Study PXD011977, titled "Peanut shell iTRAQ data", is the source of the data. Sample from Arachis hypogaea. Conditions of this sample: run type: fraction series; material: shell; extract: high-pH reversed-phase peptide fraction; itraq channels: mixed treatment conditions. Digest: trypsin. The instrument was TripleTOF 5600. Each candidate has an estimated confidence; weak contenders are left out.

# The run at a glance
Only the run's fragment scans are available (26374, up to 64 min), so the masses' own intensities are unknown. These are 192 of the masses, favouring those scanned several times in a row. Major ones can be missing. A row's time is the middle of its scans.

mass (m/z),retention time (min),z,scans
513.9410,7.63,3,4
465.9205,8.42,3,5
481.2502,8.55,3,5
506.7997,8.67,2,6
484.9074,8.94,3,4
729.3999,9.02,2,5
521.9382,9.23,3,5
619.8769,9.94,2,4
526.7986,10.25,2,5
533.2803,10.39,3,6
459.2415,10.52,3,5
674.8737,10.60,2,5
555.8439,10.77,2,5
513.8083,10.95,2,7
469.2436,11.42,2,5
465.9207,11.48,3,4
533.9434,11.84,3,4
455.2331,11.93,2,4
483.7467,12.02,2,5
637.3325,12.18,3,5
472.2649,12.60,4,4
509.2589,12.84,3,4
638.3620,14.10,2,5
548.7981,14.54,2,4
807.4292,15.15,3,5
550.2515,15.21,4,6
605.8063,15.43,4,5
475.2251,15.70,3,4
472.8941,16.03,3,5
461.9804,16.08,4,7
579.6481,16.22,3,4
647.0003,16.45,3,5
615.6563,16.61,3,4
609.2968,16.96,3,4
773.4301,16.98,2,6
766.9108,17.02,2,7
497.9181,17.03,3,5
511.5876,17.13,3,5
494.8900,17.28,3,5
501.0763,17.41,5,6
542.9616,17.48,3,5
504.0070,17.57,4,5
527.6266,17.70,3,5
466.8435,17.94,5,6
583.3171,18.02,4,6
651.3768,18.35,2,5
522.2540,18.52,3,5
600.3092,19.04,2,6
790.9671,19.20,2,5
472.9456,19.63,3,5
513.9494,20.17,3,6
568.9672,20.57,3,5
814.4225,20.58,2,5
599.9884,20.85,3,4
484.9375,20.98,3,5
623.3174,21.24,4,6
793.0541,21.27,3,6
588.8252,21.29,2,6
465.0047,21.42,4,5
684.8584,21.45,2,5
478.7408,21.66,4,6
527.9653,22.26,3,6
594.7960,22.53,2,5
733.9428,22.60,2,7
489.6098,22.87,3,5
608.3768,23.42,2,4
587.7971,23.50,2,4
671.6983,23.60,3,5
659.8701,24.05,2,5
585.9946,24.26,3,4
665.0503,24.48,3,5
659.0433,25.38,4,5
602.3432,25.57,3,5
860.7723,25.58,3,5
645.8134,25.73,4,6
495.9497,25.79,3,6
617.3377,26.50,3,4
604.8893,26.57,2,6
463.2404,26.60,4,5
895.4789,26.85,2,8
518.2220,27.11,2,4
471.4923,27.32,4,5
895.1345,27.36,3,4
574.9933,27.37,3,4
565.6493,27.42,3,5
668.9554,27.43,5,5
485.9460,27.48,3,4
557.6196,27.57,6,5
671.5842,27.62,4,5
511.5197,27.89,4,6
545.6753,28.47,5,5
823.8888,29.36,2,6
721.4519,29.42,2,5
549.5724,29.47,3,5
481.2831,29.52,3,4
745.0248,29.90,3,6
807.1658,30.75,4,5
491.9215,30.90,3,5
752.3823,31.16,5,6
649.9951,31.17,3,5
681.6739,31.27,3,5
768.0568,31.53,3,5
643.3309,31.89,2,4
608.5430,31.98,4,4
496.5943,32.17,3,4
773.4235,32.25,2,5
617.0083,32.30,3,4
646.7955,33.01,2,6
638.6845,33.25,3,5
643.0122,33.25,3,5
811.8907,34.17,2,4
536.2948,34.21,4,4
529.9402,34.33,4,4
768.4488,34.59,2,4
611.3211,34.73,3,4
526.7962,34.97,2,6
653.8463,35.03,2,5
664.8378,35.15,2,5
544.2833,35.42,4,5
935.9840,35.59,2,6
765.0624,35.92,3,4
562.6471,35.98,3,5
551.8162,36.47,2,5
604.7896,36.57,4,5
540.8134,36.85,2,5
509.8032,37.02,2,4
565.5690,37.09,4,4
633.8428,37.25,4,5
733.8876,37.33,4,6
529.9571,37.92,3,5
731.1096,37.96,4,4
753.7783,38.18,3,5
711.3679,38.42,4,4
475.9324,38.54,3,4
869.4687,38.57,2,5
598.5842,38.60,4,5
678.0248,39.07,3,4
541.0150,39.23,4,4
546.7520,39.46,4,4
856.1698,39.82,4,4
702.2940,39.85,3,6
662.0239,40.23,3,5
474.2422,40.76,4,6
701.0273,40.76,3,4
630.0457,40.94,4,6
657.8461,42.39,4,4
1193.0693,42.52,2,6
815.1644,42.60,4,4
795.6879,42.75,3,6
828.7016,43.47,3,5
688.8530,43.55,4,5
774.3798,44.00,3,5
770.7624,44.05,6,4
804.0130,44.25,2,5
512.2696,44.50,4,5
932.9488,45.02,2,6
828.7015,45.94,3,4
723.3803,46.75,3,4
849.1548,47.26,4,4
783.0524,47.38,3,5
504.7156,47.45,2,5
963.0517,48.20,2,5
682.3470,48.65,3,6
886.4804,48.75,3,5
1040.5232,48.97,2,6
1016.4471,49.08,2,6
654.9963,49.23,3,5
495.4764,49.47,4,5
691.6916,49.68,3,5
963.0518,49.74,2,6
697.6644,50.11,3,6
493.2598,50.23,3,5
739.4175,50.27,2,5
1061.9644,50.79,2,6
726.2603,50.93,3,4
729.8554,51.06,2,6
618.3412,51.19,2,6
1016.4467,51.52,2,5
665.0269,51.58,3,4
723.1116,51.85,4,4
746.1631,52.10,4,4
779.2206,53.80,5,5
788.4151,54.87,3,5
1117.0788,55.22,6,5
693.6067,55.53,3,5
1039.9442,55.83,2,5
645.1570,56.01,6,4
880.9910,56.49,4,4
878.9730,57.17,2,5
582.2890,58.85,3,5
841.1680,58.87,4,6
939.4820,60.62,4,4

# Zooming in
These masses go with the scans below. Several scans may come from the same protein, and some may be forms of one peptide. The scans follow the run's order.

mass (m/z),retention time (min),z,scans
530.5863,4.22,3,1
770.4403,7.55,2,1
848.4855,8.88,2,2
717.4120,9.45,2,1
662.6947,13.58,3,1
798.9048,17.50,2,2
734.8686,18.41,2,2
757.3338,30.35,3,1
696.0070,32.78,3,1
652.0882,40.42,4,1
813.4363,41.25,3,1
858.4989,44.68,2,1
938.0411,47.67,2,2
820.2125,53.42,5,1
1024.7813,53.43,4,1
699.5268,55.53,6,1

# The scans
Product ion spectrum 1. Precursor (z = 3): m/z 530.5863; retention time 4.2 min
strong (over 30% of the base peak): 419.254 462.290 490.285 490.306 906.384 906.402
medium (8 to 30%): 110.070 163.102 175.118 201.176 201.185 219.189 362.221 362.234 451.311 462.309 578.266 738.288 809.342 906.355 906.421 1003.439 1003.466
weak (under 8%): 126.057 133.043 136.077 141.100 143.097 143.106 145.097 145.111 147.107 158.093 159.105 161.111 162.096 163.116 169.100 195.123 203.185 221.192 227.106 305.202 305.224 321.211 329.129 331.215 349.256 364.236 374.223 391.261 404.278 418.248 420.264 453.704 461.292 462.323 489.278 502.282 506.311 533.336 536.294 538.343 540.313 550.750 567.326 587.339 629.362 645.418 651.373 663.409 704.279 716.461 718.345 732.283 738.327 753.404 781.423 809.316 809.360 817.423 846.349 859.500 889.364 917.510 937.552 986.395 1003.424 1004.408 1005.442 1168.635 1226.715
Potential peptides:
1) [+304.2054]-GGAPPPAC[+57.0215]C[+57.0215]SGVR (0.99)
Interpreted peaks: 133.043 [Imm-C(cam)], 158.093 [y(1)-NH3], 175.118 [y(1)], 329.129 [internal PAC[+57.0215]], 331.215 [y(3)], 362.234 [b(1)], 391.261 [a(2)], 418.248 [y(4)], 419.254 [b(2)], 453.704 [y(8)^2], 462.290 [a(3)], 490.285 [b(3)], 550.750 [y(10)^2], 578.266 [y(5)], 587.339 [b(4)], 738.288 [y(6)], 809.342 [y(7)], 889.364 [y(8)-NH3], 906.384 [y(8)], 1003.439 [y(9)]

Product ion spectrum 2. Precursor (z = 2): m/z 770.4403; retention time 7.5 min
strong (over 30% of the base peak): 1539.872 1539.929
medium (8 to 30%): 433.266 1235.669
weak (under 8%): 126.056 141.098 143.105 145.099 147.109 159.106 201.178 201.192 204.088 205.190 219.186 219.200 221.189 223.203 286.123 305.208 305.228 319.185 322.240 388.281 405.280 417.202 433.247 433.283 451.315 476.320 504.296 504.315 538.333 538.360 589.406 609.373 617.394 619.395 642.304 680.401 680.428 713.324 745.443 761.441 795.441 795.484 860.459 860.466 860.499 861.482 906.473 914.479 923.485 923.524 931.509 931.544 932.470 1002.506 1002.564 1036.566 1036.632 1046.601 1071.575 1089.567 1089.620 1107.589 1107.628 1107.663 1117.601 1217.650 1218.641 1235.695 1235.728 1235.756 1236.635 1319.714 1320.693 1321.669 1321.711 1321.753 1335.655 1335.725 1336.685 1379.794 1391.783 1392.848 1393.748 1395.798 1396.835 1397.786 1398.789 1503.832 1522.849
Potential peptides:
1) [+304.2054]-QAIQDAASK[+304.2054] (0.99)
Interpreted peaks: 405.280 [a(1)], 433.266 [b(1)], 451.315 [y(1)], 476.320 [a(2)], 504.315 [b(2)], 538.360 [y(2)], 589.406 [a(3)], 617.394 [b(3)], 680.428 [y(4)], 745.443 [b(4)], 761.441 [prec-H2O^2], 795.441 [y(5)], 860.466 [b(5)], 906.473 [y(6)-NH3], 914.479 [b(6)-NH3], 923.524 [y(6)], 931.509 [b(6)], 1002.564 [b(7)], 1071.575 [b(8)-H2O], 1089.567 [b(8)], 1089.620 [y(8)-H2O], 1107.628 [y(8)]

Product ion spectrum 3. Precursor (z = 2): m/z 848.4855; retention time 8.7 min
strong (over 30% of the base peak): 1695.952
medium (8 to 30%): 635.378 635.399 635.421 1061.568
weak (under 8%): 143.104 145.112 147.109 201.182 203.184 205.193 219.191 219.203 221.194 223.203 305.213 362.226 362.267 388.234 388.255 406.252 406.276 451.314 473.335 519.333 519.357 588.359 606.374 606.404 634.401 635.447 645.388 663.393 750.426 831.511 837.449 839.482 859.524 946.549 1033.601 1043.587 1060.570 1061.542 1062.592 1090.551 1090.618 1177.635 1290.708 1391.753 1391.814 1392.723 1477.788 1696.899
Potential peptides:
1) [+304.2054]-TISGPVSDPSK[+304.2054] (0.95)
Interpreted peaks: 305.213 [intact tag], 406.252 [b(1)], 451.314 [y(1)], 519.333 [b(2)], 588.359 [b(3)-H2O], 606.374 [b(3)], 635.399 [y(3)], 645.388 [b(4)-H2O], 663.393 [b(4)], 750.426 [y(4)], 837.449 [y(5)], 839.482 [prec-H2O^2], 859.524 [b(6)], 946.549 [b(7)], 1033.601 [y(7)], 1043.587 [b(8)-H2O], 1061.568 [b(8)], 1090.618 [y(8)], 1177.635 [y(9)], 1290.708 [y(10)]

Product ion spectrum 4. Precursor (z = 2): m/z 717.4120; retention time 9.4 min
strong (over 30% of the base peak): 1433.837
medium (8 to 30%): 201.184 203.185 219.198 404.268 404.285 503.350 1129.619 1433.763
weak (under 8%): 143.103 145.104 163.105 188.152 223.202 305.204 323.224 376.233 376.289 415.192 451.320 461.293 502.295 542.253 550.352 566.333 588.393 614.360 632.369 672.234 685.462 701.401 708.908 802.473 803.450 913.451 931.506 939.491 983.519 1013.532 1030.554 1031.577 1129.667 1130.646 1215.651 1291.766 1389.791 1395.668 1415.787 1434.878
Potential peptides:
1) [+304.2054]-VVESTYK[+304.2054] (0.45)
2) something else (0.55)
Interpreted peaks: 376.289 [a(1)], 404.285 [b(1)], 451.320 [y(1)], 503.350 [b(2)], 701.401 [b(4)-H2O], 708.908 [prec-NH3^2], 802.473 [y(4)], 931.506 [y(5)], 983.519 [b(6)], 1013.532 [y(6)-NH3], 1030.554 [y(6)]

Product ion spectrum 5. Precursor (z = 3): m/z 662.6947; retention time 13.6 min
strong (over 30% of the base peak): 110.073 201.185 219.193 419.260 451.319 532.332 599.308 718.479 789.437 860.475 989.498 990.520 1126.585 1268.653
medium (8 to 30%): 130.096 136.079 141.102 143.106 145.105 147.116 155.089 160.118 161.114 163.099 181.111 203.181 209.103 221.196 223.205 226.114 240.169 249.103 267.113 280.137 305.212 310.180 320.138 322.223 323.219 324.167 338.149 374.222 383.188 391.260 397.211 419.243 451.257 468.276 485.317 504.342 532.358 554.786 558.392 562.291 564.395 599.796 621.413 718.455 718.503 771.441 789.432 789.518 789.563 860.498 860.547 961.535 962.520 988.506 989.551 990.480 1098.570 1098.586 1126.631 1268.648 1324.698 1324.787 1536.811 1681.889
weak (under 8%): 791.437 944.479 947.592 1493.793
Potential peptides:
1) [+304.2054]-NLEQAEHAAPGIK[+304.2054] (0.99)
Interpreted peaks: 110.073 [Imm-H], 209.103 [internal HA], 280.137 [internal HAA], 305.212 [intact tag], 391.260 [a(1)], 419.260 [b(1)], 451.319 [y(1)], 504.342 [a(2)], 532.332 [b(2)], 554.786 [b(7)-H2O^2], 564.395 [y(2)], 599.308 [b(8)^2], 621.413 [y(3)], 718.479 [y(4)], 771.441 [b(4)-H2O], 789.437 [b(4)], 789.518 [y(5)], 860.475 [b(5)], 860.547 [y(6)], 1098.586 [a(7)], 1126.585 [b(7)], 1126.631 [y(8)], 1268.653 [b(9)]

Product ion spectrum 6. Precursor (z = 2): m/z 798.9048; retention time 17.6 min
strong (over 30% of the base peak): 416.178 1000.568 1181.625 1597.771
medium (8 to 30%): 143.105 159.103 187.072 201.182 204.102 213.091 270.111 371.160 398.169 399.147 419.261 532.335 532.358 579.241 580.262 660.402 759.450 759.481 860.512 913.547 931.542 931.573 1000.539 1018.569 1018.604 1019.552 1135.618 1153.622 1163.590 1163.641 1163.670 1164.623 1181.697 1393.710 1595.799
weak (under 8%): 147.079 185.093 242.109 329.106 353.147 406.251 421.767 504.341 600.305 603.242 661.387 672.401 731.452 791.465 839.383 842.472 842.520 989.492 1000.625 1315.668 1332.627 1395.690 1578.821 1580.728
Potential peptides:
1) [+304.2054]-NLQVTASYPDGQ (0.99)
Interpreted peaks: 147.079 [y(1)], 187.072 [y(2)-NH3], 398.169 [y(4)-H2O], 399.147 [y(4)-NH3], 416.178 [y(4)], 419.261 [b(1)], 504.341 [a(2)], 532.335 [b(2)], 579.241 [y(5)], 660.402 [b(3)], 759.481 [b(4)], 842.520 [b(5)-H2O], 860.512 [b(5)], 913.547 [b(6)-H2O], 931.542 [b(6)], 1000.568 [b(7)-H2O], 1018.569 [b(7)], 1163.641 [b(8)-H2O], 1164.623 [b(8)-NH3], 1181.625 [b(8)], 1393.710 [b(10)]

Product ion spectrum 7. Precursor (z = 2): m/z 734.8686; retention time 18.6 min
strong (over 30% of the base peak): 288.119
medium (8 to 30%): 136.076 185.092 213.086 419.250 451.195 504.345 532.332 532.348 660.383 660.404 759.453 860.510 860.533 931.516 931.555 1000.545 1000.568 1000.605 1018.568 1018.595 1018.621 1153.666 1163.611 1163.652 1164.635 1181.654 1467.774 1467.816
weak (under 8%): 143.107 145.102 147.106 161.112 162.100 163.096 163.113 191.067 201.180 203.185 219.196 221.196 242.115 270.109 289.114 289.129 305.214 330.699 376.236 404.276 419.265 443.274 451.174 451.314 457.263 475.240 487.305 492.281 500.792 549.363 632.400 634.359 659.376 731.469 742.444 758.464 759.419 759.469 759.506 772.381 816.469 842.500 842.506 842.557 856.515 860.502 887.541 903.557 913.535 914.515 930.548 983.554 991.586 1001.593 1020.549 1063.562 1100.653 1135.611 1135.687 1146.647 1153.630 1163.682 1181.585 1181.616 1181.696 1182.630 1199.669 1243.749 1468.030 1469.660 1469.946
Compared with scan 6, the neutral mass is about 128.07 Da lighter. The peaks in common include scan 6's b(2), b(3), b(4), b(5) and b(6). Moved by the same mass: scan 6's y(5) to 451.174 (y(4) here).
Potential peptides:
1) [+304.2054]-NLQVTASYPDG (0.99)
Interpreted peaks: 136.076 [Imm-Y], 185.092 [internal PD-CO], 191.067 [y(2)], 213.086 [internal PD], 270.109 [y(3)-H2O], 288.119 [y(3)], 305.214 [intact tag], 419.250 [b(1)], 451.174 [y(4)], 504.345 [a(2)], 532.332 [b(2)], 632.400 [a(3)], 660.404 [b(3)], 731.469 [a(4)], 742.444 [b(4)-NH3], 759.469 [b(4)], 842.506 [b(5)-H2O], 860.510 [b(5)], 903.557 [a(6)], 913.535 [b(6)-H2O], 914.515 [b(6)-NH3], 931.555 [b(6)], 1000.568 [b(7)-H2O], 1018.595 [b(7)], 1163.652 [b(8)-H2O], 1164.635 [b(8)-NH3], 1181.654 [b(8)]

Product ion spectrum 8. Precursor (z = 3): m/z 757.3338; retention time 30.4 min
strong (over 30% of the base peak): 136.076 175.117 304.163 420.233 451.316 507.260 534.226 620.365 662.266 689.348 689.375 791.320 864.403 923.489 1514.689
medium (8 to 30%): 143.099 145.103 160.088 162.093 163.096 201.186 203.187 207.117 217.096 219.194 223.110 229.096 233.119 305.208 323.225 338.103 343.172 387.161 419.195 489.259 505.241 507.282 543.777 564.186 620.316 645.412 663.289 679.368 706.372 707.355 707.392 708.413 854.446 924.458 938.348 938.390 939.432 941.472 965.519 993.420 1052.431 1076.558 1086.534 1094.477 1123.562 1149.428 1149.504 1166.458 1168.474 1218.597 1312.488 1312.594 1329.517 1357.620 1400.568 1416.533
Potential peptides:
1) [+304.2054]-DSLSFSYNNFEQDDER (0.99)
Interpreted peaks: 136.076 [Imm-Y], 175.117 [y(1)], 229.096 [internal NN], 304.163 [y(2)], 387.161 [y(6)-H2O^2], 419.195 [y(3)], 420.233 [b(1)], 489.259 [b(2)-H2O], 507.282 [b(2)], 620.365 [b(3)], 662.266 [y(5)], 689.375 [b(4)-H2O], 707.392 [b(4)], 791.320 [y(6)], 854.446 [b(5)], 923.489 [b(6)-H2O], 938.390 [y(7)], 941.472 [b(6)], 1052.431 [y(8)], 1086.534 [b(7)-H2O], 1149.428 [y(9)-NH3], 1166.458 [y(9)], 1218.597 [b(8)], 1312.488 [y(10)-NH3], 1329.517 [y(10)]

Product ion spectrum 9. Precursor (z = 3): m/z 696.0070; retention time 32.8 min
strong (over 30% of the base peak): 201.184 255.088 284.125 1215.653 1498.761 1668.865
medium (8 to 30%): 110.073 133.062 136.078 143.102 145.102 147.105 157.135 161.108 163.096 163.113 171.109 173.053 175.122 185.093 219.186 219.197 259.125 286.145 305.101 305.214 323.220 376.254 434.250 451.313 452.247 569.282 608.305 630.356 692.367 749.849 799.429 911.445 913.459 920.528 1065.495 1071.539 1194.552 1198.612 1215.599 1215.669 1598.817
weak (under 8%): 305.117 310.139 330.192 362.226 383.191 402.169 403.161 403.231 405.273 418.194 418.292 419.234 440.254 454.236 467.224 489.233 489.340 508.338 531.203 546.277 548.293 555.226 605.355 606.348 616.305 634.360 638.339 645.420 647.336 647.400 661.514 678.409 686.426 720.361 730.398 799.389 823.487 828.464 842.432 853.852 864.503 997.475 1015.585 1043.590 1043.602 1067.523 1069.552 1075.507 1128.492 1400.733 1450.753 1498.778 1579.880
Potential peptides:
1) [+304.2054]-EGRPWIGDPADVALDGN (0.99)
Interpreted peaks: 133.062 [y(1)], 173.053 [y(2)-NH3], 284.125 [internal DPA], 305.214 [intact tag], 383.191 [internal IGDP], 418.194 [y(4)], 434.250 [b(1)], 489.233 [y(5)], 630.356 [b(3)-NH3], 692.367 [b(10)^2], 799.429 [b(12)^2], 1043.590 [b(6)], 1198.612 [b(8)-NH3], 1215.653 [b(8)], 1498.761 [b(11)], 1668.865 [b(13)]

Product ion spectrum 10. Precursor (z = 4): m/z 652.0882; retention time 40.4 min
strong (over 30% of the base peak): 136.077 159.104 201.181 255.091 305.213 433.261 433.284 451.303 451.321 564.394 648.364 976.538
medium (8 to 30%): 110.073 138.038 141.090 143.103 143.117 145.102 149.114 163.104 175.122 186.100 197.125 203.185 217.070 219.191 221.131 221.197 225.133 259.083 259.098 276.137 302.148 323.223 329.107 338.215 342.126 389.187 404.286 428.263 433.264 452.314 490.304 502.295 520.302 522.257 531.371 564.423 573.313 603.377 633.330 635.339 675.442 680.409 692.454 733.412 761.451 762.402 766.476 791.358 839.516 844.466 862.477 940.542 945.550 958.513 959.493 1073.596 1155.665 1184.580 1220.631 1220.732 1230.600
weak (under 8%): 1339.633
Potential peptides:
1) [+304.2054]-QSQITNPFGSSDVTFQLK[+304.2054] (0.99)
Interpreted peaks: 302.148 [internal PFG], 305.213 [intact tag], 338.215 [y(3)-NH3^2], 433.264 [b(1)], 451.321 [y(1)], 502.295 [b(2)-H2O], 520.302 [b(2)], 564.394 [y(2)], 648.364 [b(3)], 675.442 [y(3)-NH3], 692.454 [y(3)], 761.451 [b(4)], 839.516 [y(4)], 844.466 [b(5)-H2O], 862.477 [b(5)], 958.513 [b(6)-H2O], 959.493 [b(6)-NH3], 976.538 [b(6)], 1073.596 [b(7)]

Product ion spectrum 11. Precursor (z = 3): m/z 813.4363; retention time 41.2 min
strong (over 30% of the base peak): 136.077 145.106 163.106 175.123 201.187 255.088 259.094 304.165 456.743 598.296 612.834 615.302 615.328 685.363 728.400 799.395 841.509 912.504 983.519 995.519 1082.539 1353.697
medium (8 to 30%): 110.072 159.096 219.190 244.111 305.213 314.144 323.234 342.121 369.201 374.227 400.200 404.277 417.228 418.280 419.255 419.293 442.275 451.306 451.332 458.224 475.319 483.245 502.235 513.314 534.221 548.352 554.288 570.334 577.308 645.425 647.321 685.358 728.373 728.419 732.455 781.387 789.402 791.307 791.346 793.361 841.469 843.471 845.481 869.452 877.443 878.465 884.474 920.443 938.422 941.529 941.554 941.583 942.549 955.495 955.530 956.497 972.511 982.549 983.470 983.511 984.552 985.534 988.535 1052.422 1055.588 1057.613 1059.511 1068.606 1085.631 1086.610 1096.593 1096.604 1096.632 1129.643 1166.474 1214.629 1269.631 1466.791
Potential peptides:
1) [+304.2054]-HAGN[+0.9840]NLAIQEIMILPTGANR (0.85)
2) [+304.2054]-HAGNN[+0.9840]LAIQEIMILPTGANR (0.15)
Interpreted peaks, assuming the first: 110.072 [Imm-H], 305.213 [intact tag], 400.200 [b(5)^2], 417.228 [y(4)], 442.275 [b(1)], 456.743 [b(6)^2], 502.235 [internal QEIM], 513.314 [b(2)], 570.334 [b(3)], 598.296 [y(6)-NH3], 612.834 [b(9)^2], 615.328 [y(6)], 685.358 [b(4)], 728.400 [y(7)], 781.387 [b(5)-H2O], 799.395 [b(5)], 912.504 [b(14)^2], 955.495 [y(9)-NH3], 955.530 [a(7)], 972.511 [y(9)], 983.519 [b(7)], 1068.606 [y(10)-NH3], 1085.631 [y(10)], 1096.604 [b(8)], 1353.697 [b(10)], 1466.791 [b(11)]

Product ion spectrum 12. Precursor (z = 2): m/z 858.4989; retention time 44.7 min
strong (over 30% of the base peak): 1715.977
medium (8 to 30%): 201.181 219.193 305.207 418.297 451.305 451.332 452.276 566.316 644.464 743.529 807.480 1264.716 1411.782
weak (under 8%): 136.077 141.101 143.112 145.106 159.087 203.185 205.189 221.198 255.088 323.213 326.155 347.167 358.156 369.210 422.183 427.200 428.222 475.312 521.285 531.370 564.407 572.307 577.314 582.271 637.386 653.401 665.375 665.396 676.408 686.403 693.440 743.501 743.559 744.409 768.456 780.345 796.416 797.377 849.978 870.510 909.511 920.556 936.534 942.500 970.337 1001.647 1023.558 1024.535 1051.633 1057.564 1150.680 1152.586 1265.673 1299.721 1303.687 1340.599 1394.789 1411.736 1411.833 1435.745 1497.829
Potential peptides:
1) [+304.2054]-FNVMLNELK[+304.2054] (0.99)
Interpreted peaks: 452.276 [b(1)], 564.407 [y(2)], 566.316 [b(2)], 637.386 [a(3)], 665.396 [b(3)], 676.408 [y(3)-NH3], 693.440 [y(3)], 796.416 [b(4)], 807.480 [y(4)], 849.978 [prec-NH3^2], 909.511 [b(5)], 920.556 [y(5)], 1023.558 [b(6)], 1051.633 [y(6)], 1150.680 [y(7)], 1152.586 [b(7)], 1264.716 [y(8)], 1265.673 [b(8)], 1715.977 [prec]

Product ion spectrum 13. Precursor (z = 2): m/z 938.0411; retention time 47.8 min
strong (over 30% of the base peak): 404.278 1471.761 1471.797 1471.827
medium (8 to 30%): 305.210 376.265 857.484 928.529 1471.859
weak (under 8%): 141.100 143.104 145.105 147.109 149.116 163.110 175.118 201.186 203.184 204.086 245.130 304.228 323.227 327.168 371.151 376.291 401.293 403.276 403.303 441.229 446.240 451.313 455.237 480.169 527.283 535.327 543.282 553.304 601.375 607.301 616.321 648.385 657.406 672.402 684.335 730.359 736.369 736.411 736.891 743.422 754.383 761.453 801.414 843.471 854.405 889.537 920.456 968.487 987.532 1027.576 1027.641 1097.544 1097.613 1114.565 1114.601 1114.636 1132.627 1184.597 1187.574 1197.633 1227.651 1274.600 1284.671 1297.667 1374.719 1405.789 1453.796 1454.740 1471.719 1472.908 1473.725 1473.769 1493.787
Potential peptides:
1) [+304.2054]-VPFIQENAAAELLR (0.99)
Interpreted peaks: 175.118 [y(1)], 245.130 [internal PF], 305.210 [intact tag], 376.291 [a(1)], 401.293 [y(3)], 404.278 [b(1)], 601.375 [y(5)], 672.402 [y(6)], 736.411 [y(13)^2], 857.484 [y(8)], 889.537 [b(5)], 1097.544 [y(10)-NH3], 1114.601 [y(10)], 1114.636 [b(7)-H2O], 1132.627 [b(7)], 1227.651 [y(11)], 1374.719 [y(12)], 1453.796 [y(13)-H2O], 1454.740 [y(13)-NH3], 1471.797 [y(13)]

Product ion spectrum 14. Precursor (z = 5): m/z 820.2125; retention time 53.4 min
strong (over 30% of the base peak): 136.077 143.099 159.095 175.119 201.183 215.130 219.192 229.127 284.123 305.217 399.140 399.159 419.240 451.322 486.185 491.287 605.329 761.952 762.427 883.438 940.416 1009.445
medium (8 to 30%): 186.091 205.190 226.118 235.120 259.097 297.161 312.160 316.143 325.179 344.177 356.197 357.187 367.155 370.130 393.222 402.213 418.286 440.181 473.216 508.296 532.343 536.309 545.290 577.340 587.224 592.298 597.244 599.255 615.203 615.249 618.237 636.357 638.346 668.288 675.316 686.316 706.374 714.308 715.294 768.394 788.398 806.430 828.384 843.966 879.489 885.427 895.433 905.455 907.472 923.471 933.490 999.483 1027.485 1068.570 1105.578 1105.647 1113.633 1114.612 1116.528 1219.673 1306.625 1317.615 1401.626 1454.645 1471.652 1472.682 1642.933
Potential peptides:
1) [+304.2054]-WNYDGSSTGQAPGEDSEVILYPQ[+0.9840]AIFK[+304.2054]DPFR (0.80)
2) something else (0.20)
Interpreted peaks: 136.077 [Imm-Y], 175.119 [y(1)], 226.118 [internal APG], 284.123 [internal PGE], 402.213 [y(3)-NH3], 419.240 [y(3)], 486.185 [internal PGEDS], 491.287 [b(1)], 577.340 [a(2)], 605.329 [b(2)], 762.427 [y(10)^2], 768.394 [b(3)], 843.966 [y(11)^2], 883.438 [b(4)], 999.483 [a(6)], 1027.485 [b(6)], 1113.633 [y(6)], 1114.612 [y(16)^2], 1454.645 [b(11)-NH3], 1471.652 [b(11)]

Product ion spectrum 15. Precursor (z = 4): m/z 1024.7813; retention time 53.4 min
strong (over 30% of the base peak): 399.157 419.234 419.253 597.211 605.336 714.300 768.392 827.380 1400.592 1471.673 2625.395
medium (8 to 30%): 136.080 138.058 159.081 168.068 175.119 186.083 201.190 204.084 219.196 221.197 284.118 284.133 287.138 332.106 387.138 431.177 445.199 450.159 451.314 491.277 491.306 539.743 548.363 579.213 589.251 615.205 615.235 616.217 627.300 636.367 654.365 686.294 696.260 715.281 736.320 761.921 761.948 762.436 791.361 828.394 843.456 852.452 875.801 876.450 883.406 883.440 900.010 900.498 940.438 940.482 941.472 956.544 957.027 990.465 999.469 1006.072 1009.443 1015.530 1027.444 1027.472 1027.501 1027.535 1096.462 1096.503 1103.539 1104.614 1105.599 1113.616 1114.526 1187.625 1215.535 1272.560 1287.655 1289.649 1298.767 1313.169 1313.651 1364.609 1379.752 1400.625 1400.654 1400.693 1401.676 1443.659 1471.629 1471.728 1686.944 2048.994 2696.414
Potential peptides:
1) [+304.2054]-WNYDGSSTGQAPGEDSEVILYPQAIFK[+304.2054]DPFR (0.90)
2) [+304.2054]-NWYDGSSTGQAPGEDSEVILYPQAIFK[+304.2054]DPFR (0.05)
Interpreted peaks, assuming the first: 175.119 [y(1)], 332.106 [internal EDS], 419.234 [y(3)], 431.177 [internal DSEV], 450.159 [internal NYDG], 605.336 [b(2)], 761.948 [y(10)^2], 768.392 [b(3)], 843.456 [y(11)^2], 875.801 [y(20)^3], 883.440 [b(4)], 900.010 [y(12)^2], 940.438 [b(5)], 956.544 [y(13)^2], 1006.072 [y(14)^2], 1009.443 [b(6)-H2O], 1027.472 [b(6)], 1096.503 [b(7)-H2O], 1105.599 [y(16)-NH3^2], 1113.616 [y(6)], 1114.526 [b(7)], 1215.535 [b(8)], 1272.560 [b(9)], 1313.169 [y(20)^2], 1400.625 [b(10)], 1471.673 [b(11)], 2625.395 [y(20)], 2696.414 [y(21)]

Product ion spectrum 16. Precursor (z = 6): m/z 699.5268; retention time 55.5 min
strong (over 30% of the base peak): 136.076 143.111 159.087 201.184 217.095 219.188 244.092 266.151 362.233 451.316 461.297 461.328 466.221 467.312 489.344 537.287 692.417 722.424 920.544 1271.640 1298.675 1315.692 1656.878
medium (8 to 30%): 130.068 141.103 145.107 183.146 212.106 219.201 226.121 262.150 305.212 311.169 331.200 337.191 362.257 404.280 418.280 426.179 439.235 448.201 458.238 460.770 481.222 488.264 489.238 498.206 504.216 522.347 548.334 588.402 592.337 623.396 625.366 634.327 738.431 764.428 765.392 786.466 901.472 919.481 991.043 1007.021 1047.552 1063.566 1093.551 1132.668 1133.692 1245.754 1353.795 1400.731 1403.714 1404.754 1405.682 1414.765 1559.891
Potential peptides:
1) [+304.2054]-AIVVGDHTMSVLEIWGAEYQEQDAILVK[+304.2054]PESR (0.90)
Interpreted peaks: 136.076 [Imm-Y], 262.150 [y(2)], 305.212 [intact tag], 460.770 [y(5)^2], 588.402 [b(3)], 623.396 [y(8)^2], 764.428 [b(12)^2], 920.544 [y(5)], 1315.692 [b(10)], 1414.765 [b(11)], 1559.891 [y(11)], 1656.878 [b(13)]

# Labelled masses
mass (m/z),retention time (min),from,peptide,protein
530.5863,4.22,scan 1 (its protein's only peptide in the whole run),[+304.2054]-GGAPPPAC[+57.0215]C[+57.0215]SGVR,Non-specific lipid-transfer protein (A0A445ALA5) (rests on one peptide)
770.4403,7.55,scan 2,[+304.2054]-QAIQDAASK[+304.2054],CN hydrolase domain-containing protein (A0A445B273)
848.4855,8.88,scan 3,[+304.2054]-TISGPVSDPSK[+304.2054],Glutamine synthetase (A0A445D1F4)
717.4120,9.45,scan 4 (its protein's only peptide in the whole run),[+304.2054]-VVESTYK[+304.2054] (only a guess),"2,4-dienoyl-CoA reductase [(3E)-enoyl-CoA-producing] (A0A445A3R7), if the peptide is right (rests on one peptide)"
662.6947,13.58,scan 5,[+304.2054]-NLEQAEHAAPGIK[+304.2054],Phosphoribosylamine--glycine ligase (A0A445E7J0)
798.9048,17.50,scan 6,[+304.2054]-NLQVTASYPDGQ,Alpha-methyl-mannoside-specific lectin (Q70DJ5)
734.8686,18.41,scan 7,[+304.2054]-NLQVTASYPDG,Alpha-methyl-mannoside-specific lectin (Q70DJ5)
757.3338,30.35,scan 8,[+304.2054]-DSLSFSYNNFEQDDER,a variant or close relative of Alpha-methyl-mannoside-specific lectin (Q70DJ5)
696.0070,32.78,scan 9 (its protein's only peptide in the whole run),[+304.2054]-EGRPWIGDPADVALDGN,RING-type E3 ubiquitin transferase (A0A445B1C0) (rests on one peptide)
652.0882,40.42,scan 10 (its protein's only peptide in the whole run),[+304.2054]-QSQITNPFGSSDVTFQLK[+304.2054],PWWP domain-containing protein (A0A444YZ68) (rests on one peptide)
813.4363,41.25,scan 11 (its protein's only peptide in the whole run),[+304.2054]-HAGN[+0.9840]NLAIQEIMILPTGANR (site uncertain),phosphopyruvate hydratase (A0A445C2U0) (rests on one peptide)
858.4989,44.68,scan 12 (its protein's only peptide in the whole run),[+304.2054]-FNVMLNELK[+304.2054],"Carbamoyl phosphate synthase arginine-specific large chain, chloroplastic (A0A445BW99) (rests on one peptide)"
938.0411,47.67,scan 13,[+304.2054]-VPFIQENAAAELLR,phosphoribosylformylglycinamidine synthase (A0A445BYL8)
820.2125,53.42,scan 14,[+304.2054]-WNYDGSSTGQAPGEDSEVILYPQ[+0.9840]AIFK[+304.2054]DPFR (uncertain),"Glutamine synthetase (A0A445D1F4), if the peptide is right"
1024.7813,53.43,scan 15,[+304.2054]-WNYDGSSTGQAPGEDSEVILYPQAIFK[+304.2054]DPFR,Glutamine synthetase (A0A445D1F4)
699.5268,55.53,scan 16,[+304.2054]-AIVVGDHTMSVLEIWGAEYQEQDAILVK[+304.2054]PESR,phosphoribosylformylglycinamidine synthase (A0A445BYL8)

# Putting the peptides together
- Scans 3 and 15: 2 peptides of Glutamine synthetase (Ahy_A05g022752, A0A445D1F4). These scans cover residues 40-50 and 54-84 of its 357 residues. Scan 14 may belong here too.
- Scans 6, 7 and 8: 3 peptides of Alpha-methyl-mannoside-specific lectin (Q70DJ5) or of its close relatives.
- Scans 13 and 16: 2 peptides of phosphoribosylformylglycinamidine synthase (Ahy_A08g040231, A0A445BYL8). These scans cover residues 135-148 and 666-697 of its 1448 residues.